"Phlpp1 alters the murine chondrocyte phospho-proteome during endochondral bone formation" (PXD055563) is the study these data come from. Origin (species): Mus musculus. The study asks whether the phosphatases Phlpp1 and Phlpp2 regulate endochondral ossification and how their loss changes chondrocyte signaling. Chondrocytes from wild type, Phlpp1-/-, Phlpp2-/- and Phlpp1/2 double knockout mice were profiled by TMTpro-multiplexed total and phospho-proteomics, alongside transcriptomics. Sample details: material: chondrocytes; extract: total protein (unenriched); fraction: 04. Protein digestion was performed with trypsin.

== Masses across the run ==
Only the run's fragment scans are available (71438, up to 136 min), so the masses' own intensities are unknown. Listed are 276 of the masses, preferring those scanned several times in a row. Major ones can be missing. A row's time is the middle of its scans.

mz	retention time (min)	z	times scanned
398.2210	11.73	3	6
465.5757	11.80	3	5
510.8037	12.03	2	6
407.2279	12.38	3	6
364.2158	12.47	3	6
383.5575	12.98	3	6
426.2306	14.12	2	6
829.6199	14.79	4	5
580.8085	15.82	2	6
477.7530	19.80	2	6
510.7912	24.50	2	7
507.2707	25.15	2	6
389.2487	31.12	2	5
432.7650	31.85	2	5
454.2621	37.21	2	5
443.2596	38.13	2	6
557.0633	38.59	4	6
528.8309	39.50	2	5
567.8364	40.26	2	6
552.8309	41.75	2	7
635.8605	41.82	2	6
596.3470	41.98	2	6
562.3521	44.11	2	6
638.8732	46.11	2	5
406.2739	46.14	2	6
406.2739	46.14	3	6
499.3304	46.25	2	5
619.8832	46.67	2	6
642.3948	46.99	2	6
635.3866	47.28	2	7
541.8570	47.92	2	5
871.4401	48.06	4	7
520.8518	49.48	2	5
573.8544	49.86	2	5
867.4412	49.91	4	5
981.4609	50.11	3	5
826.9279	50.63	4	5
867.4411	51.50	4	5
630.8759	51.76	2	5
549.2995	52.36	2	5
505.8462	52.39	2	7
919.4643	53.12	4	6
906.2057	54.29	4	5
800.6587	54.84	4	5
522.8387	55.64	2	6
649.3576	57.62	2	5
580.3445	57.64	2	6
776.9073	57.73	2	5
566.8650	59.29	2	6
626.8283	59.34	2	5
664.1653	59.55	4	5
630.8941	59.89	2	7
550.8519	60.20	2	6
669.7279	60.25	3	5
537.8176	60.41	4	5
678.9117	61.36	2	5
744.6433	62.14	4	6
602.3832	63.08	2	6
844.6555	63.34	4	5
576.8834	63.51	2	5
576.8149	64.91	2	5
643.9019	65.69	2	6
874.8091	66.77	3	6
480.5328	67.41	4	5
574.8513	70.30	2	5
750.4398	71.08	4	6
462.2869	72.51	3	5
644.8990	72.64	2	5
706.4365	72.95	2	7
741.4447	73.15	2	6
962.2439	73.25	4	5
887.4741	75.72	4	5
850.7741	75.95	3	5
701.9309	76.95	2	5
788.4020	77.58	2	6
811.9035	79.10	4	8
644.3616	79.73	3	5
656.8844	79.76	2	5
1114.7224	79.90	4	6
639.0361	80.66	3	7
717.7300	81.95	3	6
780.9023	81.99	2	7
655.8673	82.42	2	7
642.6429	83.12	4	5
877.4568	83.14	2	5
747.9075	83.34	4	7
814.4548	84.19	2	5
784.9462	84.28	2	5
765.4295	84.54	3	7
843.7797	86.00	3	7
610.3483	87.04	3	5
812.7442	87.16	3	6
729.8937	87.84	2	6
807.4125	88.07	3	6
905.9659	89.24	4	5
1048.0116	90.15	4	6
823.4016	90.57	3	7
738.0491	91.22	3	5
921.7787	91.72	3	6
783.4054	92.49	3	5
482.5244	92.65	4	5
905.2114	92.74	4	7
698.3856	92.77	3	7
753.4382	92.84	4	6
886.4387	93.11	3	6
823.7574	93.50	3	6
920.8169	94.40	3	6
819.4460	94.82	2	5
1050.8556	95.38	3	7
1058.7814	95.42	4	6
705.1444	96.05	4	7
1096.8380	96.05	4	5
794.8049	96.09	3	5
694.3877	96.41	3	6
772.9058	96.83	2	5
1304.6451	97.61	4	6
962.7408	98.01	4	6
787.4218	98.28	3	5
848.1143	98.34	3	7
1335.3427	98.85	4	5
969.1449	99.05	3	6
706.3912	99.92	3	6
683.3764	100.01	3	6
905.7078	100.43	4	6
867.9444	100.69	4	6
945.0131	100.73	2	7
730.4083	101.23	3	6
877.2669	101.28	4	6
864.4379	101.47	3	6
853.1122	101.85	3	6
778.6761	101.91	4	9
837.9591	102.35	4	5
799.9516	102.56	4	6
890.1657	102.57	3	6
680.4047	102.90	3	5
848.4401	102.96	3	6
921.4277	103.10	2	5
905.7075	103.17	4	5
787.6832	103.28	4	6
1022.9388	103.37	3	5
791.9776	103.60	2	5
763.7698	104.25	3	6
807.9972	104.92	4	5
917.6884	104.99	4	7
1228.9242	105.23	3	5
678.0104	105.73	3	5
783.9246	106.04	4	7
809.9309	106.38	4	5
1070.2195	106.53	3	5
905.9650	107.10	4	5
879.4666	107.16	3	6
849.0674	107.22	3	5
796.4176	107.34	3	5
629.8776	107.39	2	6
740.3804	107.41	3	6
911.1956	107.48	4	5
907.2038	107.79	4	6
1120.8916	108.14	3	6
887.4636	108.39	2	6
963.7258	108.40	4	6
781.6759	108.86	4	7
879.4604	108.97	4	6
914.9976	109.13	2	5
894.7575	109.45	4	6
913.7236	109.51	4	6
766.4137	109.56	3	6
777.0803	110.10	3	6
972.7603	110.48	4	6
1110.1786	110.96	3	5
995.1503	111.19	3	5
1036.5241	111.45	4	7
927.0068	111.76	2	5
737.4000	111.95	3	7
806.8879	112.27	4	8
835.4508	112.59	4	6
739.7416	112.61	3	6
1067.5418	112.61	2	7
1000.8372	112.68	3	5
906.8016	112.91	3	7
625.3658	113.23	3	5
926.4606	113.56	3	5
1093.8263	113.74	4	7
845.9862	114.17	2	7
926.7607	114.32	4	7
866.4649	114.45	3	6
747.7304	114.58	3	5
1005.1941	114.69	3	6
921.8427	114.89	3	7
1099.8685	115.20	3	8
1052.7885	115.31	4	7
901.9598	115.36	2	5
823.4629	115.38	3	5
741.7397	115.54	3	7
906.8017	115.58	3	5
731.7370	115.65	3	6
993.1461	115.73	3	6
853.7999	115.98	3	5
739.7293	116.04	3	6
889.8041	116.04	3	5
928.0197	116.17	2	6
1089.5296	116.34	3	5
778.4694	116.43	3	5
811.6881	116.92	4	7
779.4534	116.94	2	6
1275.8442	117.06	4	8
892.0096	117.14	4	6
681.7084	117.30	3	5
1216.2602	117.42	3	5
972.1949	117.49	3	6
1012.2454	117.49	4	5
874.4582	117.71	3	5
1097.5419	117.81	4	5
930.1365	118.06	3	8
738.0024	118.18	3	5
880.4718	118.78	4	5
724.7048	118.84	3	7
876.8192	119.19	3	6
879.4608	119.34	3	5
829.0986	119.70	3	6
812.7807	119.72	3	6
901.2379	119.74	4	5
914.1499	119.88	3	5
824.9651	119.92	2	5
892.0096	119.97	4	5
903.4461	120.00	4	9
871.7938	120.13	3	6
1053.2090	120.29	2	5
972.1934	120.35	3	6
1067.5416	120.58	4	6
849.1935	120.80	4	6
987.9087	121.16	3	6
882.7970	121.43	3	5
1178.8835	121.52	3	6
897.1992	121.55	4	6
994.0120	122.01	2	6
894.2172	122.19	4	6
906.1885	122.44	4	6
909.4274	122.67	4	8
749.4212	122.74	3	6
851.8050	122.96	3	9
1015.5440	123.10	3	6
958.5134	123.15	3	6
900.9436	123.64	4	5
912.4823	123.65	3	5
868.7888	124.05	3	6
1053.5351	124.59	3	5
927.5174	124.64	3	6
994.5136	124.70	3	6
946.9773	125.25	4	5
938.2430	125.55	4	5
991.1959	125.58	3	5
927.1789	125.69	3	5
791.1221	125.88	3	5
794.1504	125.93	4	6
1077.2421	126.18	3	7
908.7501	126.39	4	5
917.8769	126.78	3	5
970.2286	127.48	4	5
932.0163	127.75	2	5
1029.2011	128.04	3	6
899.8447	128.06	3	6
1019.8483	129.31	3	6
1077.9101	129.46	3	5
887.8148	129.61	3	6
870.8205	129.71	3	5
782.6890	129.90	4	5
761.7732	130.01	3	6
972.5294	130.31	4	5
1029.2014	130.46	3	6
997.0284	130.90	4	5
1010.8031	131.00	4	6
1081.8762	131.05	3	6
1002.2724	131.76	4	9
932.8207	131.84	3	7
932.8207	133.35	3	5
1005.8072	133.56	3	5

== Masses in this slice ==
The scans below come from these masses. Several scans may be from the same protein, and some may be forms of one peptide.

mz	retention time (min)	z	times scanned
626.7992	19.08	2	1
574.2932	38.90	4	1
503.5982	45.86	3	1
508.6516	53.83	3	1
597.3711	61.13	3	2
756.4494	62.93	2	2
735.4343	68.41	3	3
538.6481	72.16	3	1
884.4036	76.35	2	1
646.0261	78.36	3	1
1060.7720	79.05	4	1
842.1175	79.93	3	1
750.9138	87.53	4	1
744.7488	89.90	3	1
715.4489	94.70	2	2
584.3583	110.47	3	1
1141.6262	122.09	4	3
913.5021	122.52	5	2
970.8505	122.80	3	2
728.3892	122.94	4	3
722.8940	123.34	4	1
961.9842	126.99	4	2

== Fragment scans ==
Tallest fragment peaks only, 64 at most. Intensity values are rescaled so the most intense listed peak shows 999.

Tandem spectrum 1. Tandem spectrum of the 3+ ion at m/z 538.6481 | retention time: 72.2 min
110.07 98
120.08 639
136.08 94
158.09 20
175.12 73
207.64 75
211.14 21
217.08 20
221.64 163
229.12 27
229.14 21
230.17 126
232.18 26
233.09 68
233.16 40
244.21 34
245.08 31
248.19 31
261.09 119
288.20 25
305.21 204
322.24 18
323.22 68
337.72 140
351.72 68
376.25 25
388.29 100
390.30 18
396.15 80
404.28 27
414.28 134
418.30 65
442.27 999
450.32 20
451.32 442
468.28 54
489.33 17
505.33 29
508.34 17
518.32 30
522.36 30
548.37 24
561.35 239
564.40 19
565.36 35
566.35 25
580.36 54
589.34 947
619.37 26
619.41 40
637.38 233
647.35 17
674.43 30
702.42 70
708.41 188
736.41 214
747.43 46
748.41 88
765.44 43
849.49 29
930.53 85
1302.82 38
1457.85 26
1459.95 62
Putative IDs: {"(+304.21)-HFFLQGEK(+304.21)": "very strong, 99%"}
Fragment annotation: 110.07 -> imm. H; 120.08 -> imm. F; 221.64 -> b1++; 305.21 -> tag ion; 414.28 -> a1+; 442.27 -> b1+; 451.32 -> y1+; 561.35 -> a2+; 580.36 -> y2+; 589.34 -> b2+; 619.37 -> y3-H2O+; 637.38 -> y3+; 708.41 -> a3+; 736.41 -> b3+; 747.43 -> y4-H2O+; 748.41 -> y4-NH3+; 765.44 -> y4+; 849.49 -> b4+

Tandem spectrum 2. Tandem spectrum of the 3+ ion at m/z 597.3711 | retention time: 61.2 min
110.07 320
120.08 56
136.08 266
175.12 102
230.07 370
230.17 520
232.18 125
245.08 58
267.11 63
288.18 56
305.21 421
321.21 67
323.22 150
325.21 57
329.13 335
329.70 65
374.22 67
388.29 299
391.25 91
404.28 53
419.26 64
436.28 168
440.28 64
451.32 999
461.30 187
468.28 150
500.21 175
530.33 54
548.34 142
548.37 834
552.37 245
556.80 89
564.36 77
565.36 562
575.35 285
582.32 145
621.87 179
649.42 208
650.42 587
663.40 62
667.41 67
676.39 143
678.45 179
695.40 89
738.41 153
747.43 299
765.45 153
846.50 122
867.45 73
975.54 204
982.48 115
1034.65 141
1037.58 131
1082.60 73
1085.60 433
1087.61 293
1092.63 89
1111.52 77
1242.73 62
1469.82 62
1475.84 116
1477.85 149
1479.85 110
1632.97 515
Putative IDs: {"(+304.21)-YNIK(+304.21)DPK(+304.21)": "strong, 90%"}
Fragment annotation: 136.08 -> imm. Y; 305.21 -> tag ion; 440.28 -> a1+; 451.32 -> y1+; 468.28 -> b1+; 548.37 -> y2+; 564.36 -> b4++; 582.32 -> b2+; 621.87 -> b5++; 663.40 -> y3+; 667.41 -> a3+; 695.40 -> b3+; 1242.73 -> b5+
Probable co-eluting peptide: (+304.21)-GVSQAVEHINK(+304.21)/3 at m/z 597.35, with 461.30 -> b2+; 548.34 -> b3+; 565.36 -> y2+; 676.39 -> b4+; 678.45 -> y3+; 747.43 -> b5+; 846.50 -> b6+; 975.54 -> b7+

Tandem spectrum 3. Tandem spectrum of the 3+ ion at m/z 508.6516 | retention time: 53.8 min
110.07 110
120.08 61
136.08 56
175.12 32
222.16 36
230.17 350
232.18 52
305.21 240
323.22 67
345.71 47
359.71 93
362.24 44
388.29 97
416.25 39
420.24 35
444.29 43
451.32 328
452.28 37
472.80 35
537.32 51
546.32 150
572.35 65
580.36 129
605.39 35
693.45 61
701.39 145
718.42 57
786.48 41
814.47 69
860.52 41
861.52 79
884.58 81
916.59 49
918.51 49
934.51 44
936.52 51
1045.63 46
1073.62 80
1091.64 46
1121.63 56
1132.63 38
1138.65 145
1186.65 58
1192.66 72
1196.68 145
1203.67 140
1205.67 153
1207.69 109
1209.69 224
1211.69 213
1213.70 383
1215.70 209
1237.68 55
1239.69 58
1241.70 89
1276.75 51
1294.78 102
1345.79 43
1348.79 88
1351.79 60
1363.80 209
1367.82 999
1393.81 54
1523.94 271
Putative IDs: {"(+304.21)-RQELLEK(+304.21)": "very strong, 98%"}
Fragment annotation: 305.21 -> tag ion; 359.71 -> b3++; 416.25 -> b4++; 451.32 -> y1+; 472.80 -> b5++; 537.32 -> b6++; 572.35 -> b2-NH3+; 580.36 -> y2+; 693.45 -> y3+; 701.39 -> b3-NH3+; 718.42 -> b3+; 814.47 -> b4-NH3+; 1045.63 -> a6+; 1073.62 -> b6+; 1523.94 -> precursor+

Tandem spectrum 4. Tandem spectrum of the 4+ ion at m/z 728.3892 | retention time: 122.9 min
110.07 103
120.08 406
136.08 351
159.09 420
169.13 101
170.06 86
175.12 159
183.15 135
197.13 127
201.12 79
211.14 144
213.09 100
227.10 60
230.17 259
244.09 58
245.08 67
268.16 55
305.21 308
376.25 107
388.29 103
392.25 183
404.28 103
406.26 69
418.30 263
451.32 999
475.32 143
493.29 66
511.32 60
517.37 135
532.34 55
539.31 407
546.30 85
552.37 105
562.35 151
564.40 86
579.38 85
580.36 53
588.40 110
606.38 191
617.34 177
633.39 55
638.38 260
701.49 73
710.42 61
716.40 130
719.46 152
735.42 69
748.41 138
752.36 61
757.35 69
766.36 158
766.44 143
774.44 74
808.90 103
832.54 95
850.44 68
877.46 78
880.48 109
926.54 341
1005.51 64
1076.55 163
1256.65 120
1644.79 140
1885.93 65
Putative IDs: {"(+304.21)-TSIEDQDELSSLLQVPLVAGTVNR with a sodium ion in place of a proton (+21.982 Da); the site is not settled": "strong, 90%"}
Fragment annotation: 175.12 -> y1+; 305.21 -> tag ion; 406.26 -> b1+; 493.29 -> b2+; 546.30 -> y5+; 606.38 -> b3+; 617.34 -> y6+; 716.40 -> y7+; 735.42 -> b4+; 850.44 -> b5+; 926.54 -> y9+; 1644.79 -> b12+; 1885.93 -> b14+

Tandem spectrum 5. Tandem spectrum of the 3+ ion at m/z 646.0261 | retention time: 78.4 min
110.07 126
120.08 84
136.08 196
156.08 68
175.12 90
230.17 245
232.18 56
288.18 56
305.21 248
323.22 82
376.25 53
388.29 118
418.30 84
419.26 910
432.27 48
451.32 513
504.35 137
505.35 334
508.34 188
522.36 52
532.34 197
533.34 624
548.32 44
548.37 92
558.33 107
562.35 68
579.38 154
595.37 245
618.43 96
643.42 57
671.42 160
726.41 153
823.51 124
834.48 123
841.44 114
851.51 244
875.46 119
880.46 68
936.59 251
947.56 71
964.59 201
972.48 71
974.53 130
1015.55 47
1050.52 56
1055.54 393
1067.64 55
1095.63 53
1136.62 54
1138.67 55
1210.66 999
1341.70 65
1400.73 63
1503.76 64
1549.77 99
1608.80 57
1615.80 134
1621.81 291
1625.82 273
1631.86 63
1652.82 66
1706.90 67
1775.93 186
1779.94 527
Putative IDs: {"(+304.21)-RNIYLMDMSGK(+304.21)": "very strong, 98%"}
Fragment annotation: 136.08 -> imm. Y; 288.18 -> b2++; 305.21 -> tag ion; 451.32 -> y1+; 508.34 -> y2+; 548.32 -> b6++; 558.33 -> b2-NH3+; 595.37 -> y3+; 671.42 -> b3-NH3+; 726.41 -> y4+; 823.51 -> a4+; 834.48 -> b4-NH3+; 841.44 -> y5+; 851.51 -> b4+; 936.59 -> a5+; 947.56 -> b5-NH3+; 964.59 -> b5+; 972.48 -> y6+; 1067.64 -> a6+; 1095.63 -> b6+; 1210.66 -> b7+; 1341.70 -> b8+

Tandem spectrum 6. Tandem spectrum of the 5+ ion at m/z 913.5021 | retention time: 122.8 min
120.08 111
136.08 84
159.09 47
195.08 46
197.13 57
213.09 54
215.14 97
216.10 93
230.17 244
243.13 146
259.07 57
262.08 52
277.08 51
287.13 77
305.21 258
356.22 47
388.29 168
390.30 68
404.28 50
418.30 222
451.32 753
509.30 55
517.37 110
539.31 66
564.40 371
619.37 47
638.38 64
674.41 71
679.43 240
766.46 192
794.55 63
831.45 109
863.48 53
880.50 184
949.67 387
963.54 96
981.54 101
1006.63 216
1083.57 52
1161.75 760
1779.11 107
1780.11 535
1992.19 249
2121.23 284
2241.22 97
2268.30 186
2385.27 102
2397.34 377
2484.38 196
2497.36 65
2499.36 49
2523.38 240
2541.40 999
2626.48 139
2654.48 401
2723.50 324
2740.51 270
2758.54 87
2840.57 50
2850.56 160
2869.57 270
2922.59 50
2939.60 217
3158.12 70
Putative IDs: {"(+304.21)-IVK(+304.21)PNGEK(+304.21)PDEFESGISQALLELEM(+15.99)NSDLK(+304.21)": "moderate, 80%", "(+304.21)-IVK(+304.21)PNGEK(+304.21)P(+15.99)DEFESGISQALLELEMNSDLK(+304.21)": "very weak, 10%"}
Fragment annotation under the best match: 120.08 -> imm. F; 287.13 -> SQA internal; 305.21 -> tag ion; 356.22 -> LLE internal; 390.30 -> a1+; 418.30 -> b1+; 451.32 -> y1+; 517.37 -> b2+; 564.40 -> y2+; 619.37 -> GEK(+304.21) internal; 679.43 -> y3+; 766.46 -> y4+; 863.48 -> y5-NH3+; 880.50 -> y5+; 949.67 -> b3+; 963.54 -> y6-CH4SO+; 2523.38 -> b15-NH3+; 2723.50 -> b17-NH3+; 2740.51 -> b17+; 2850.56 -> b18-H2O+; 2922.59 -> b19-NH3+; 2939.60 -> b19+

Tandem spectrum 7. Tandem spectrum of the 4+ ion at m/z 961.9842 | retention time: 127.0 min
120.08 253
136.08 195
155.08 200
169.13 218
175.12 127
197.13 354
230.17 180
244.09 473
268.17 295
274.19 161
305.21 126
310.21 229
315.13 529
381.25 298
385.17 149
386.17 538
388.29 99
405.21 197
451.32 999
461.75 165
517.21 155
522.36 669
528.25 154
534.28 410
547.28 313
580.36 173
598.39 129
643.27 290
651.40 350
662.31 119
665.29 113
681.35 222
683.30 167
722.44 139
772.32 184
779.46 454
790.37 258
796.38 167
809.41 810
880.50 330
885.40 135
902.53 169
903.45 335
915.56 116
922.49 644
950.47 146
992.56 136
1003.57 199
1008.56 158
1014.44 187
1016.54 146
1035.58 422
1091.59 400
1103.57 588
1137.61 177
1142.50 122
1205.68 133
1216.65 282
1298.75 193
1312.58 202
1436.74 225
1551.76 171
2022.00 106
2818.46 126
Putative IDs: {"NEAAMPTADAGSTLPVIAIPGIMEDELEQTGAEAK(+304.21)": "strong, 90%"}
Fragment annotation: 244.09 -> b2+; 268.17 -> IPG internal; 305.21 -> tag ion; 310.21 -> LPV internal; 315.13 -> b3+; 381.25 -> PVIA internal; 385.17 -> PTAD internal; 386.17 -> b4+; 451.32 -> y1+; 517.21 -> b5+; 522.36 -> y2+; 528.25 -> PGIME internal; 643.27 -> PGIMED internal; 651.40 -> y3+; 722.44 -> y4+; 779.46 -> y5+; 880.50 -> y6+; 1008.56 -> y7+; 1103.57 -> y18++; 1137.61 -> y8+; 1312.58 -> b14-H2O+; 2022.00 -> y16+

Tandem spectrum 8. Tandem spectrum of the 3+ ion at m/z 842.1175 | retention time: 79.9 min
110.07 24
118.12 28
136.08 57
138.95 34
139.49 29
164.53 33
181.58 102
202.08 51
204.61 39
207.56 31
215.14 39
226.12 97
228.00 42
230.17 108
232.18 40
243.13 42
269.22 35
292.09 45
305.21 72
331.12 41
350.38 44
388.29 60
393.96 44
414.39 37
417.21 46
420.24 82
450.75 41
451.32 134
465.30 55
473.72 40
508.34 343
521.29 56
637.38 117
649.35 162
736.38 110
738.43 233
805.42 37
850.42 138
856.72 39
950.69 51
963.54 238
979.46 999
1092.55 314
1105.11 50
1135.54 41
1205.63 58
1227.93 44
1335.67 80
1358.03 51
Putative IDs: {"(+304.21)-DTQSNELIEINPQTEGK(+304.21)": "very strong, 99%"}
Fragment annotation: 202.08 -> SN internal; 215.14 -> EL-CO internal; 226.12 -> PQ internal; 243.13 -> EL internal; 305.21 -> tag ion; 331.12 -> SNE internal; 420.24 -> b1+; 451.32 -> y1+; 508.34 -> y2+; 521.29 -> b2+; 637.38 -> y3+; 649.35 -> b3+; 736.38 -> b4+; 738.43 -> y4+; 850.42 -> b5+; 963.54 -> y6+; 979.46 -> b6+; 1092.55 -> b7+; 1205.63 -> b8+

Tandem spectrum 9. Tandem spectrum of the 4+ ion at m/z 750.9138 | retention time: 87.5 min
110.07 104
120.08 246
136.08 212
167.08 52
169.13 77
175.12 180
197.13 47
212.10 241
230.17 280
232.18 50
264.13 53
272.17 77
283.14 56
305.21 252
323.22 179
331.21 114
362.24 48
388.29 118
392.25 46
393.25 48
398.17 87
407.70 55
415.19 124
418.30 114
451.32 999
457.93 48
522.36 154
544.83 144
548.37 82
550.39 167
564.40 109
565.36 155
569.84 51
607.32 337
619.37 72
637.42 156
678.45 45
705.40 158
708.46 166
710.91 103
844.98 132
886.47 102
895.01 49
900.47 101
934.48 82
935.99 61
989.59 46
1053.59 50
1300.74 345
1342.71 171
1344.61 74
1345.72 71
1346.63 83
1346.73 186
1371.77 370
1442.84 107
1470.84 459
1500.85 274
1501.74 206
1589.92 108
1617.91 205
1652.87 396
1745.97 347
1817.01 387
Putative IDs: {"(+304.21)-YSTK(+304.21)PDAVFAGAMPTM(+15.99)ASVK(+304.21)": "strong, 95%"}
Fragment annotation: 120.08 -> imm. F; 136.08 -> imm. Y; 305.21 -> tag ion; 451.32 -> y1+; 544.83 -> b4++; 550.39 -> y2+; 637.42 -> y3+; 708.46 -> y4+; 844.98 -> b10++; 989.59 -> y7-CH4SO+; 1053.59 -> y7+; 1300.74 -> b6+; 1371.77 -> b7+; 1442.84 -> a8+; 1470.84 -> b8+; 1589.92 -> a9+; 1617.91 -> b9+; 1745.97 -> b11+; 1817.01 -> b12+

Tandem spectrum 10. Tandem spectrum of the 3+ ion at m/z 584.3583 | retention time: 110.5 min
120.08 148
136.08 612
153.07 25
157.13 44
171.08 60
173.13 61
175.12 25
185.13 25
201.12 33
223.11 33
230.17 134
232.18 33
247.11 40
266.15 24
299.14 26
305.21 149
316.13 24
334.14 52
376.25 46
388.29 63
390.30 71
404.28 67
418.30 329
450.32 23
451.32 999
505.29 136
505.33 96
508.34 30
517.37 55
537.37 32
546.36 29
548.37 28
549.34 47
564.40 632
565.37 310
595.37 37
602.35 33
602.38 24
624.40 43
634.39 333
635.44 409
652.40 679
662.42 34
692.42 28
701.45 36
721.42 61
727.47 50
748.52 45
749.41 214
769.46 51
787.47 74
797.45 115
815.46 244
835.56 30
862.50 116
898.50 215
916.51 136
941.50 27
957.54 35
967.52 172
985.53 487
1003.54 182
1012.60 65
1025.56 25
Putative IDs: {"(+304.21)-LFSYTSIALK(+304.21)": "very strong, 99%"}
Fragment annotation: 120.08 -> imm. F; 136.08 -> imm. Y; 157.13 -> IA-CO internal; 173.13 -> SI-CO internal; 185.13 -> IA internal; 201.12 -> SI internal; 305.21 -> tag ion; 390.30 -> a1+; 418.30 -> b1+; 451.32 -> y1+; 537.37 -> a2+; 564.40 -> y2+; 565.37 -> b2+; 624.40 -> a3+; 634.39 -> b3-H2O+; 635.44 -> y3+; 652.40 -> b3+; 748.52 -> y4+; 787.47 -> a4+; 797.45 -> b4-H2O+; 815.46 -> b4+; 835.56 -> y5+; 898.50 -> b5-H2O+; 916.51 -> b5+; 985.53 -> b6-H2O+; 1003.54 -> b6+

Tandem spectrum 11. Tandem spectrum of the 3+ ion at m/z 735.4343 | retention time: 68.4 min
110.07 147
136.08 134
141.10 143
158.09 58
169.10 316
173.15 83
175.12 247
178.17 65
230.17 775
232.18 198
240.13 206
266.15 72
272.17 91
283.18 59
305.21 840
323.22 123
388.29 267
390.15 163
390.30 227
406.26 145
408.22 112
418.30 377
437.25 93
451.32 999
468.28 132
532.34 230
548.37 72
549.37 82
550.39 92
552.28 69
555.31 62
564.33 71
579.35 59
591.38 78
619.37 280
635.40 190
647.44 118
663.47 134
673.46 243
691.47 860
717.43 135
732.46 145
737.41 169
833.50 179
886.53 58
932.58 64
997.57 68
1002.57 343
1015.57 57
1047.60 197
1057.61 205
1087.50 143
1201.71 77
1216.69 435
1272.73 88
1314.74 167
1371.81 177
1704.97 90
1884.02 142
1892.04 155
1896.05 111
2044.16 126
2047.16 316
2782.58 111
Putative IDs: {"(+304.21)-INSITVDNC(+57.02)K(+304.21)K(+304.21)": "very strong, 99%"}
Fragment annotation: 305.21 -> tag ion; 390.30 -> a1+; 418.30 -> b1+; 451.32 -> y1+; 532.34 -> b2+; 579.35 -> y4++; 591.38 -> a3+; 619.37 -> b3+; 732.46 -> b4+; 833.50 -> b5+; 932.58 -> b6+; 1047.60 -> b7+; 1272.73 -> y5+

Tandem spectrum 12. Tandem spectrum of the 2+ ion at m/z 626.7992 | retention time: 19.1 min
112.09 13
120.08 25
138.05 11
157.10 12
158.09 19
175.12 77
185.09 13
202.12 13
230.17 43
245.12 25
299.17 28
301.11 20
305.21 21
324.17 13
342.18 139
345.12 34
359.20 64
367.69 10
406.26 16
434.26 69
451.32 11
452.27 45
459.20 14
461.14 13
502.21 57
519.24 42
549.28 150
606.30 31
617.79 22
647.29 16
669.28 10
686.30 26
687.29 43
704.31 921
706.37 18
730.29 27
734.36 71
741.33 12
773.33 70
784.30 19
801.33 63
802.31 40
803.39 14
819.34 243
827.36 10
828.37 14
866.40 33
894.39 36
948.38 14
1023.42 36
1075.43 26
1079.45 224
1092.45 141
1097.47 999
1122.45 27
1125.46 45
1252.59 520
Putative IDs: {"(+304.21)-EN(+0.98)GQC(+57.02)PSR": "very strong, 99%"}
Fragment annotation: 112.09 -> imm. R-NH3; 157.10 -> PS-CO internal; 158.09 -> y1-NH3+; 175.12 -> y1+; 185.09 -> PS internal; 245.12 -> y2-NH3+; 301.11 -> N(+0.98)GQ internal; 305.21 -> tag ion; 342.18 -> y3-NH3+; 359.20 -> y3+; 406.26 -> a1+; 434.26 -> b1+; 461.14 -> N(+0.98)GQC(+57.02) internal; 502.21 -> y4-NH3+; 519.24 -> y4+; 549.28 -> b2+; 606.30 -> b3+; 617.79 -> precursor-H2O++; 647.29 -> y5+; 686.30 -> y6-H2O+; 687.29 -> y6-NH3+; 704.31 -> y6+; 706.37 -> a4+; 734.36 -> b4+; 801.33 -> y7-H2O+; 802.31 -> y7-NH3+; 819.34 -> y7+; 866.40 -> a5+; 894.39 -> b5+; 1252.59 -> precursor+

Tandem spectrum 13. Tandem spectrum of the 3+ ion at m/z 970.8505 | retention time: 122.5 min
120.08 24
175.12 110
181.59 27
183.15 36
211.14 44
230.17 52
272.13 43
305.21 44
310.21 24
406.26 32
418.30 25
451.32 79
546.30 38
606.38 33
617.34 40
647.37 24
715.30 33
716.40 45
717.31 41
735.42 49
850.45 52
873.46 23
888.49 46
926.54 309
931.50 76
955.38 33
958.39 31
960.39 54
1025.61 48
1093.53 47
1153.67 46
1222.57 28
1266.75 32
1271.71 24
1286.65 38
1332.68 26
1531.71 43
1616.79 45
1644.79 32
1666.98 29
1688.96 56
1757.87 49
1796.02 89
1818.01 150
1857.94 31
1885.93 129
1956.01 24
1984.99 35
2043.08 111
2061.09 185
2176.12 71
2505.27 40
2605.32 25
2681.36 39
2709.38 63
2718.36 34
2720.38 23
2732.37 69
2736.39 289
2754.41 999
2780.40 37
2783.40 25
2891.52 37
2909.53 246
The same neutral mass as scan 4, in a different charge state and at about the same time. Shared peaks include that scan's b5+, b12+, b14+, y1+, y5+, y6+, y7+ and y9+.
Putative IDs: {"(+304.21)-TSIEDQDELSSLLQVPLVAGTVNR + a sodium ion in place of a proton (+21.982 Da) (site open)": "strong, 90%"}
Fragment annotation: 175.12 -> y1+; 183.15 -> PL-CO internal; 211.14 -> PL internal; 272.13 -> y2-NH3+; 305.21 -> tag ion; 310.21 -> VPL internal; 406.26 -> b1+; 546.30 -> y5+; 606.38 -> b3+; 617.34 -> y6+; 716.40 -> y7+; 735.42 -> b4+; 850.45 -> b5+; 926.54 -> y9+; 1025.61 -> y10+; 1093.53 -> b7+; 1153.67 -> y11+; 1266.75 -> y12+; 1531.71 -> b11+; 1616.79 -> a12+; 1644.79 -> b12+; 1666.98 -> y16+; 1757.87 -> b13+; 1818.01 -> y17+; 1857.94 -> a14+; 1885.93 -> b14+; 1984.99 -> b15+; 2043.08 -> y19-H2O+; 2061.09 -> y19+; 2176.12 -> y20+; 2505.27 -> y23+

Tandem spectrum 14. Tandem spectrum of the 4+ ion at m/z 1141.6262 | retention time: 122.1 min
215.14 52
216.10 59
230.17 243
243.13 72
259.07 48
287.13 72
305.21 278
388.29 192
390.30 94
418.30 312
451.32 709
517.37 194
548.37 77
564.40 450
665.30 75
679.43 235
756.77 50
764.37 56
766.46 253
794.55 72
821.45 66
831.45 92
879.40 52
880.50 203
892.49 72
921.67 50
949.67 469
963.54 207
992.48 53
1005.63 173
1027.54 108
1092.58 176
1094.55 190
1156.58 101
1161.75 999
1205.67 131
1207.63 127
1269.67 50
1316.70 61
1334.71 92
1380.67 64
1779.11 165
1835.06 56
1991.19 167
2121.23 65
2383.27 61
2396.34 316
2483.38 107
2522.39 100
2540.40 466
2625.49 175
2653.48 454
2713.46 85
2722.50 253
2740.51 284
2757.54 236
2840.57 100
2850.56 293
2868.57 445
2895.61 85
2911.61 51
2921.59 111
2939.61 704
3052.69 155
Putative IDs: {"(+304.21)-IVK(+304.21)PNGEK(+304.21)PDEFESGISQALLELEM(+15.99)NSDLK(+304.21)": "very strong, 99%"}
Fragment annotation: 215.14 -> LE-CO internal; 216.10 -> SQ internal; 243.13 -> LE internal; 287.13 -> SQA internal; 305.21 -> tag ion; 390.30 -> a1+; 418.30 -> b1+; 451.32 -> y1+; 517.37 -> b2+; 564.40 -> y2+; 679.43 -> y3+; 766.46 -> y4+; 880.50 -> y5+; 921.67 -> a3+; 949.67 -> b3+; 963.54 -> y6-CH4SO+; 1027.54 -> y6+; 1092.58 -> y7-CH4SO+; 1156.58 -> y7+; 1205.67 -> y8-CH4SO+; 1269.67 -> y8+; 1334.71 -> y9-CH4SO+; 1779.11 -> b8+; 1991.19 -> b10+; 2396.34 -> b13+; 2483.38 -> b14+; 2522.39 -> b15-H2O+; 2540.40 -> b15+; 2625.49 -> a16+; 2653.48 -> b16+; 2722.50 -> b17-H2O+; 2740.51 -> b17+; 2840.57 -> a18+; 2850.56 -> b18-H2O+; 2868.57 -> b18+; 2921.59 -> b19-H2O+; 2939.61 -> b19+; 3052.69 -> b20+

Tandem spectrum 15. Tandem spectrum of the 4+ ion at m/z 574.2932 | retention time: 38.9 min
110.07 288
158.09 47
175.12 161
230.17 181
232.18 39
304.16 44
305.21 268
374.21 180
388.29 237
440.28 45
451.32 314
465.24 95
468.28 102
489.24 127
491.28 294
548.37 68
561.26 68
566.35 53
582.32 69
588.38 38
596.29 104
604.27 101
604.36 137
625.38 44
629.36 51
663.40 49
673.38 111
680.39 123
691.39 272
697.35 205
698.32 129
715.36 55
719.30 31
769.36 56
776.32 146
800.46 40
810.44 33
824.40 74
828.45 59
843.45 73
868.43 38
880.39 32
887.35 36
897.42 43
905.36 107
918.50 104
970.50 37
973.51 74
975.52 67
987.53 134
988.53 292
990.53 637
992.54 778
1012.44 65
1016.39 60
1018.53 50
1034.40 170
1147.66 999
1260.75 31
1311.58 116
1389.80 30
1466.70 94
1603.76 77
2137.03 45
Putative IDs: {"(+304.21)-ADLSHK(+304.21)EEGDDDQAR": "very strong, 99%"}
Fragment annotation: 110.07 -> imm. H; 158.09 -> y1-NH3+; 175.12 -> y1+; 305.21 -> tag ion; 374.21 -> y3+; 489.24 -> y4+; 491.28 -> b2+; 604.27 -> y5+; 604.36 -> b3+; 663.40 -> a4+; 673.38 -> b4-H2O+; 691.39 -> b4+; 719.30 -> y6+; 776.32 -> y7+; 800.46 -> a5+; 810.44 -> b5-H2O+; 828.45 -> b5+; 887.35 -> y8-H2O+; 905.36 -> y8+; 1016.39 -> y9-H2O+; 1034.40 -> y9+; 1260.75 -> b6+; 1389.80 -> b7+; 1466.70 -> y10+; 1603.76 -> y11+

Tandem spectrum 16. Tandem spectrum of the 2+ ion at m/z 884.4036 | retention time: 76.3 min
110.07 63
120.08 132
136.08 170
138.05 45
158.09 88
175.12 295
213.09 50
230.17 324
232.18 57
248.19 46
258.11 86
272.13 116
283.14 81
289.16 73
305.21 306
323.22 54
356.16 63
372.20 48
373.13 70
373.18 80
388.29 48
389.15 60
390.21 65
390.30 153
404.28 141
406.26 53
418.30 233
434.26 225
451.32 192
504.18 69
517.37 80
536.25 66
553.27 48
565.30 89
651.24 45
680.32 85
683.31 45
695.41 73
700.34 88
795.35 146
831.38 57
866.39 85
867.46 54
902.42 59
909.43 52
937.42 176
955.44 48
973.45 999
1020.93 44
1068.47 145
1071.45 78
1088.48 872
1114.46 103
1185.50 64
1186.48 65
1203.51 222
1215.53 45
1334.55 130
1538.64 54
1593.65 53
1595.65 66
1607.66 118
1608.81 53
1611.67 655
Putative IDs: {"(+304.21)-EMN(+0.98)DAAMFYTNR": "very strong, 99%"}
Fragment annotation: 120.08 -> imm. F; 136.08 -> imm. Y; 158.09 -> y1-NH3+; 175.12 -> y1+; 258.11 -> DAA internal; 272.13 -> y2-NH3+; 289.16 -> y2+; 305.21 -> tag ion; 372.20 -> y3-H2O+; 373.13 -> N(+0.98)DAA internal; 373.18 -> y3-NH3+; 389.15 -> DAAM internal; 390.21 -> y3+; 406.26 -> a1+; 434.26 -> b1+; 536.25 -> y4-NH3+; 553.27 -> y4+; 565.30 -> b2+; 680.32 -> b3+; 683.31 -> y5-NH3+; 700.34 -> y5+; 795.35 -> b4+; 831.38 -> y6+; 866.39 -> b5+; 902.42 -> y7+; 909.43 -> a6+; 937.42 -> b6+; 955.44 -> y8-H2O+; 973.45 -> y8+; 1068.47 -> b7+; 1071.45 -> y9-NH3+; 1088.48 -> y9+; 1185.50 -> y10-H2O+; 1186.48 -> y10-NH3+; 1203.51 -> y10+; 1215.53 -> b8+; 1334.55 -> y11+

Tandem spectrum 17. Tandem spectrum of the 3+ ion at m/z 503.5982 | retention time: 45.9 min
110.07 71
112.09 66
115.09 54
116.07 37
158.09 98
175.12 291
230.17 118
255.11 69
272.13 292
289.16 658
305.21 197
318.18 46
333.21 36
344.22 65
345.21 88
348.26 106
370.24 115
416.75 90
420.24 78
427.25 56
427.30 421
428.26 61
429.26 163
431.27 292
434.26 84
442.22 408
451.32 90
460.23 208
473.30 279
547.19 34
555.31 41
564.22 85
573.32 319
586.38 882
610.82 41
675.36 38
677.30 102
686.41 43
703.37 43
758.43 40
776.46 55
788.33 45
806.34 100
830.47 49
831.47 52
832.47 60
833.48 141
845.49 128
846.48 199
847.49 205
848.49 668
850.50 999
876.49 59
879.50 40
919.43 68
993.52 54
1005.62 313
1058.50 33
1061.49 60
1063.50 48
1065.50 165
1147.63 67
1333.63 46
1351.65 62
Putative IDs: {"(+304.21)-ERLELC(+57.02)DNR": "very strong, 99%"}
Fragment annotation: 112.09 -> imm. R-NH3; 158.09 -> y1-NH3+; 175.12 -> y1+; 272.13 -> y2-NH3+; 289.16 -> y2+; 305.21 -> tag ion; 416.75 -> b4++; 434.26 -> b1+; 547.19 -> y4-NH3+; 564.22 -> y4+; 610.82 -> b7++; 677.30 -> y5+; 686.41 -> b3-NH3+; 788.33 -> y6-H2O+; 806.34 -> y6+; 919.43 -> y7+; 1058.50 -> y8-NH3+

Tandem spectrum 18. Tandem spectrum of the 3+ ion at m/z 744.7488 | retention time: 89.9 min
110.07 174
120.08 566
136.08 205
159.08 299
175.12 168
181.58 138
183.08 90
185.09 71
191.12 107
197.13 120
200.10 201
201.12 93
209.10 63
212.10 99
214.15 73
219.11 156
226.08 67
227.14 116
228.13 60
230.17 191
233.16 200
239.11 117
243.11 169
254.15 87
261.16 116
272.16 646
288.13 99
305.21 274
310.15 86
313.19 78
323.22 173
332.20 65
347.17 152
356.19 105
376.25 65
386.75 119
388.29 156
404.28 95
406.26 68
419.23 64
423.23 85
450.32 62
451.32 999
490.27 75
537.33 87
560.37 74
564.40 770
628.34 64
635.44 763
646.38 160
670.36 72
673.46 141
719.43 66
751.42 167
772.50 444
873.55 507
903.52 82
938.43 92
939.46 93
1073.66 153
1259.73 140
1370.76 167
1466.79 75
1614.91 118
Putative IDs: {"SALFAQINQGESITHALK(+304.21)": "very strong, 99%"}
Fragment annotation: 110.07 -> imm. H; 120.08 -> imm. F; 159.08 -> b2+; 191.12 -> FA-CO internal; 200.10 -> AQ internal; 201.12 -> SI internal; 209.10 -> HA internal; 219.11 -> FA internal; 228.13 -> IN internal; 233.16 -> LF-CO internal; 239.11 -> TH internal; 243.11 -> NQ internal; 254.15 -> b3-H2O+; 261.16 -> LF internal; 272.16 -> b3+; 305.21 -> tag ion; 310.15 -> THA internal; 313.19 -> AQI internal; 332.20 -> ALF internal; 347.17 -> FAQ internal; 356.19 -> QIN internal; 386.75 -> y4++; 419.23 -> b4+; 423.23 -> ITHA internal; 451.32 -> y1+; 490.27 -> b5+; 537.33 -> y7++; 564.40 -> y2+; 635.44 -> y3+; 751.42 -> y11++; 772.50 -> y4+; 873.55 -> y5+; 1073.66 -> y7+; 1259.73 -> y9+; 1370.76 -> y10-NH3+; 1614.91 -> y12+

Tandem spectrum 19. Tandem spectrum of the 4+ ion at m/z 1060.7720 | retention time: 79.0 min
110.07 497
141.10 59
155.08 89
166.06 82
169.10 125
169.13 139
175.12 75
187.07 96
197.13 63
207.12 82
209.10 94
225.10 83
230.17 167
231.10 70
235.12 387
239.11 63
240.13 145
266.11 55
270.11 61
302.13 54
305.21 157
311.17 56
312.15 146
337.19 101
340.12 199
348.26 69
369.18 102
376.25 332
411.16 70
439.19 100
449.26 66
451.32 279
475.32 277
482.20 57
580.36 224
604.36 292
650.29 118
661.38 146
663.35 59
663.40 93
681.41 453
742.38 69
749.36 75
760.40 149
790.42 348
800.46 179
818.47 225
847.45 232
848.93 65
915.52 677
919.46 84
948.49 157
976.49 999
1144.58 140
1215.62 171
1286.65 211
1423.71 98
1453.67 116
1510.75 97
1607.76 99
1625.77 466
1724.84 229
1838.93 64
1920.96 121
Putative IDs: {"(+304.21)-AVEGEGEPAAAHSDVLTEVEGPVDTAEASSDPHTEK(+304.21)": "very strong, 99%"}
Fragment annotation: 110.07 -> imm. H; 141.10 -> PA-CO internal; 155.08 -> GP internal; 169.10 -> PA internal; 169.13 -> PV-CO internal; 187.07 -> EG internal; 197.13 -> PV internal; 207.12 -> PH-CO internal; 209.10 -> AH internal; 225.10 -> HS internal; 231.10 -> TE internal; 235.12 -> PH internal; 239.11 -> HT internal; 240.13 -> PAA internal; 302.13 -> SDV internal; 305.21 -> tag ion; 311.17 -> PAAA internal; 312.15 -> PVD internal; 340.12 -> HSD internal; 348.26 -> a1+; 369.18 -> EPAA internal; 376.25 -> b1+; 411.16 -> AHSD internal; 439.19 -> HSDV internal; 449.26 -> y5-H2O++; 451.32 -> y1+; 475.32 -> b2+; 580.36 -> y2+; 604.36 -> b3+; 661.38 -> b4+; 663.40 -> y3-H2O+; 681.41 -> y3+; 790.42 -> b5+; 800.46 -> y4-H2O+; 818.47 -> y4+; 847.45 -> b6+; 915.52 -> y5+; 919.46 -> b16++; 948.49 -> a7+; 976.49 -> b7+; 1144.58 -> b9+; 1215.62 -> b10+; 1286.65 -> b11+; 1423.71 -> b12+; 1510.75 -> b13+; 1607.76 -> b14-H2O+; 1625.77 -> b14+; 1724.84 -> b15+; 1920.96 -> b17-H2O+

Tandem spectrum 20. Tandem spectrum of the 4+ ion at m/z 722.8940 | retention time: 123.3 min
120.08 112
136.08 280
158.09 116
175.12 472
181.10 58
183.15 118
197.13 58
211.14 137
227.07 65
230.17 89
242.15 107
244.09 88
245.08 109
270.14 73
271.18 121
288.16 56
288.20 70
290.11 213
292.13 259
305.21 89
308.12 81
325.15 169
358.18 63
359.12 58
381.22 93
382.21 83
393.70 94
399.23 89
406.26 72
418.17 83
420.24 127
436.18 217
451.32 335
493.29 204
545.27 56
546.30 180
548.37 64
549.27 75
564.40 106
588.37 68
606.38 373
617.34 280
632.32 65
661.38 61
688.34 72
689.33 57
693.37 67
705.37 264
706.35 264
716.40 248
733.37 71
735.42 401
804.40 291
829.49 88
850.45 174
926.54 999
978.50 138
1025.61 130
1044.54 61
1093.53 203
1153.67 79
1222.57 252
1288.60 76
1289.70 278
Against scan 4, the neutral mass is about 21.98 Da lighter. Shared peaks include that scan's b3+, b4+, b5+, y1+, y5+, y6+, y7+ and y9+.
Putative IDs: {"(+304.21)-TSIEDQDELSSLLQVPLVAGTVNR": "very strong, 99%"}
Fragment annotation: 158.09 -> y1-NH3+; 175.12 -> y1+; 183.15 -> PL-CO internal; 197.13 -> VP internal; 211.14 -> PL internal; 227.07 -> ED-H2O internal; 242.15 -> LQ internal; 244.09 -> DQ internal; 245.08 -> ED internal; 270.14 -> LSS-H2O internal; 288.16 -> LSS internal; 305.21 -> tag ion; 359.12 -> DQD internal; 406.26 -> b1+; 493.29 -> b2+; 546.30 -> y5+; 588.37 -> b3-H2O+; 606.38 -> b3+; 617.34 -> y6+; 716.40 -> y7+; 735.42 -> b4+; 829.49 -> y8+; 850.45 -> b5+; 926.54 -> y9+; 978.50 -> b6+; 1025.61 -> y10+; 1093.53 -> b7+; 1153.67 -> y11+; 1222.57 -> b8+

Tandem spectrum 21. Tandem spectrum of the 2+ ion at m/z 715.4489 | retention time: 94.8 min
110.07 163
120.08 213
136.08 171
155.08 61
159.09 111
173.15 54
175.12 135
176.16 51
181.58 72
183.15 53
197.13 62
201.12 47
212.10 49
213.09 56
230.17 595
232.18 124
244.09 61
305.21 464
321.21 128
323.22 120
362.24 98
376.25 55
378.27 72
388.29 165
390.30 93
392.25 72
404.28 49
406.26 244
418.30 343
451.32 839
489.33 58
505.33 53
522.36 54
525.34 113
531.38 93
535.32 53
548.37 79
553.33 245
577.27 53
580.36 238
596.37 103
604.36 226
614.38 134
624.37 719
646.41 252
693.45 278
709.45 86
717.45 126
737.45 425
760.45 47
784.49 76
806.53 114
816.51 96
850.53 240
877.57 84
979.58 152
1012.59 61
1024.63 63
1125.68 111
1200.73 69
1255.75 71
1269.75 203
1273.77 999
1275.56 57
Putative IDs: {"(+304.21)-TFAILEK(+304.21)": "very strong, 99%"}
Fragment annotation: 120.08 -> imm. F; 305.21 -> tag ion; 378.27 -> a1+; 406.26 -> b1+; 451.32 -> y1+; 525.34 -> a2+; 535.32 -> b2-H2O+; 553.33 -> b2+; 580.36 -> y2+; 596.37 -> a3+; 624.37 -> b3+; 693.45 -> y3+; 709.45 -> a4+; 737.45 -> b4+; 806.53 -> y4+; 850.53 -> b5+; 877.57 -> y5+; 979.58 -> b6+; 1024.63 -> y6+
Probable co-eluting peptide: (+304.21)-LLDAVYK(+304.21)/2 at m/z 715.45, with 531.38 -> b2+; 614.38 -> y2+; 646.41 -> b3+; 717.45 -> b4+; 784.49 -> y4+; 816.51 -> b5+; 1012.59 -> y6+

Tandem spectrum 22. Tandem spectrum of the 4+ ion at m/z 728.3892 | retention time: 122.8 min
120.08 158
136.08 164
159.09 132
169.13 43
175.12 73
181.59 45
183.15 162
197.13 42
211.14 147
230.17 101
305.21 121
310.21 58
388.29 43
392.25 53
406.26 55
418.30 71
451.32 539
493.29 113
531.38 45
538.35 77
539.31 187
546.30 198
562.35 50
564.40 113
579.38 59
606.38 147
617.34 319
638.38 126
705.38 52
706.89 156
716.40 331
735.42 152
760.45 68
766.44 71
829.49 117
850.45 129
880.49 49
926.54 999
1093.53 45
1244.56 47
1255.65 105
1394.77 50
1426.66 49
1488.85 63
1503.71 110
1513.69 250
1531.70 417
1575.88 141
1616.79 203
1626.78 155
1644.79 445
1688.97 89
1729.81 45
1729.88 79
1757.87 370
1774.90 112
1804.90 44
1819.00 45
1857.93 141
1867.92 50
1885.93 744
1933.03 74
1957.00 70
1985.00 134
Same neutral mass and time as scan 4, whose b4+, b5+, b12+, b14+, y5+, y6+, y7+ and y9+ are here too. So it is probably the same peptide, although on its own this scan gives no match.
Putative IDs: unidentified

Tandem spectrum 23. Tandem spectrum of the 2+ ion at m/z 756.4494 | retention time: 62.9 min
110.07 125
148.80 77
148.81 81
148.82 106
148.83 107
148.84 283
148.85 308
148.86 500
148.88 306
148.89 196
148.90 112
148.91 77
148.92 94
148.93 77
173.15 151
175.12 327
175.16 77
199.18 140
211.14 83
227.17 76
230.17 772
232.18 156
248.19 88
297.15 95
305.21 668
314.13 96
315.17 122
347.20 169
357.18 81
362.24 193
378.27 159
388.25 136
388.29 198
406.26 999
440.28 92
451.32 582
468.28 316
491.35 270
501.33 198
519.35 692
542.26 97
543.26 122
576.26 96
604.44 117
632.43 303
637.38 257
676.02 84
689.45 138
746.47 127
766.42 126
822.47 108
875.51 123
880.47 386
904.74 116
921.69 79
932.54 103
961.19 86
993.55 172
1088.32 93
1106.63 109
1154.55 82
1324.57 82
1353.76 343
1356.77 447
Putative IDs: {"(+304.21)-TIIGGEGEK(+304.21)": "very strong, 99%"}
Fragment annotation: 305.21 -> tag ion; 357.18 -> IGGE internal; 378.27 -> a1+; 406.26 -> b1+; 451.32 -> y1+; 491.35 -> a2+; 501.33 -> b2-H2O+; 519.35 -> b2+; 604.44 -> a3+; 632.43 -> b3+; 637.38 -> y3+; 689.45 -> b4+; 746.47 -> b5+; 766.42 -> y4+; 875.51 -> b6+; 880.47 -> y6+; 932.54 -> b7+; 993.55 -> y7+; 1106.63 -> y8+

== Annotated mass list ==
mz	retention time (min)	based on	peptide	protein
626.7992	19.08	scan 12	(+304.21)-EN(+0.98)GQC(+57.02)PSR	Kank1
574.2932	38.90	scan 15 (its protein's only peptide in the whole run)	(+304.21)-ADLSHK(+304.21)EEGDDDQAR	Wdhd1 (rests on one peptide)
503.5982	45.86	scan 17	(+304.21)-ERLELC(+57.02)DNR	Uqcrh
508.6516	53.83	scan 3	(+304.21)-RQELLEK(+304.21)	Akap8 (or a close relative)
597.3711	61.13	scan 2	(+304.21)-YNIK(+304.21)DPK(+304.21)	Kank1
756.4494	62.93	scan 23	(+304.21)-TIIGGEGEK(+304.21)	Utp25
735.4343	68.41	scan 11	(+304.21)-INSITVDNC(+57.02)K(+304.21)K(+304.21)	Cap1
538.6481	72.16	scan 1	(+304.21)-HFFLQGEK(+304.21)	Utp25
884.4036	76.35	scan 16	(+304.21)-EMN(+0.98)DAAMFYTNR	Cap1
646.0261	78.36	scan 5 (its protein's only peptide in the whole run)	(+304.21)-RNIYLMDMSGK(+304.21)	Rpa1 (rests on one peptide)
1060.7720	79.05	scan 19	(+304.21)-AVEGEGEPAAAHSDVLTEVEGPVDTAEASSDPHTEK(+304.21)	Akap8
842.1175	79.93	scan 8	(+304.21)-DTQSNELIEINPQTEGK(+304.21)	Col16a1
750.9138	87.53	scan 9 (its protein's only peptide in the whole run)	(+304.21)-YSTK(+304.21)PDAVFAGAMPTM(+15.99)ASVK(+304.21)	Dpy19l1 (rests on one peptide)
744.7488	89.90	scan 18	SALFAQINQGESITHALK(+304.21)	Cap1
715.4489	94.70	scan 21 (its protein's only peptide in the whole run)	(+304.21)-TFAILEK(+304.21)	B3glct (rests on one peptide)
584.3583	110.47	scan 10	(+304.21)-LFSYTSIALK(+304.21)	Nhlrc2
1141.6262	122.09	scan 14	(+304.21)-IVK(+304.21)PNGEK(+304.21)PDEFESGISQALLELEM(+15.99)NSDLK(+304.21)	Rps7
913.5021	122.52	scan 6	(+304.21)-IVK(+304.21)PNGEK(+304.21)PDEFESGISQALLELEM(+15.99)NSDLK(+304.21) (site uncertain)	Rps7
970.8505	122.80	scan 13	(+304.21)-TSIEDQDELSSLLQVPLVAGTVNR, carrying a sodium ion in place of a proton (+21.982 Da) at an undetermined site	Eif6
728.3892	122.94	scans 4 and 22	(+304.21)-TSIEDQDELSSLLQVPLVAGTVNR and a sodium ion in place of a proton (+21.982 Da), position not fixed by the fragments	Eif6
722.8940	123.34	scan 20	(+304.21)-TSIEDQDELSSLLQVPLVAGTVNR	Eif6
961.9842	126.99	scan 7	NEAAMPTADAGSTLPVIAIPGIMEDELEQTGAEAK(+304.21)	Akap8

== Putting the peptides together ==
- Scans 1 and 23: 2 peptides of U3 small nucleolar RNA-associated protein 25 homolog (Utp25, Q8BTT6). These scans cover residues 473-481 and 671-678 of its 772 residues.
- Scans 2 and 12: 2 peptides of KN motif and ankyrin repeat domains 1 (Kank1, E9Q238). These scans cover residues 394-401 and 1106-1112 of its 1360 residues.
- Scans 3, 7 and 19: 3 peptides of A-kinase anchor protein 8 (Akap8, Q9DBR0). These scans cover residues 445-451, 584-619 and 648-682 of its 687 residues. 1 of the peptides could also come from a close relative.
- Scans 11, 16 and 18: 3 peptides of Adenylyl cyclase-associated protein 1 (Cap1, P40124). These scans cover residues 155-166, 254-271 and 366-376 of its 474 residues.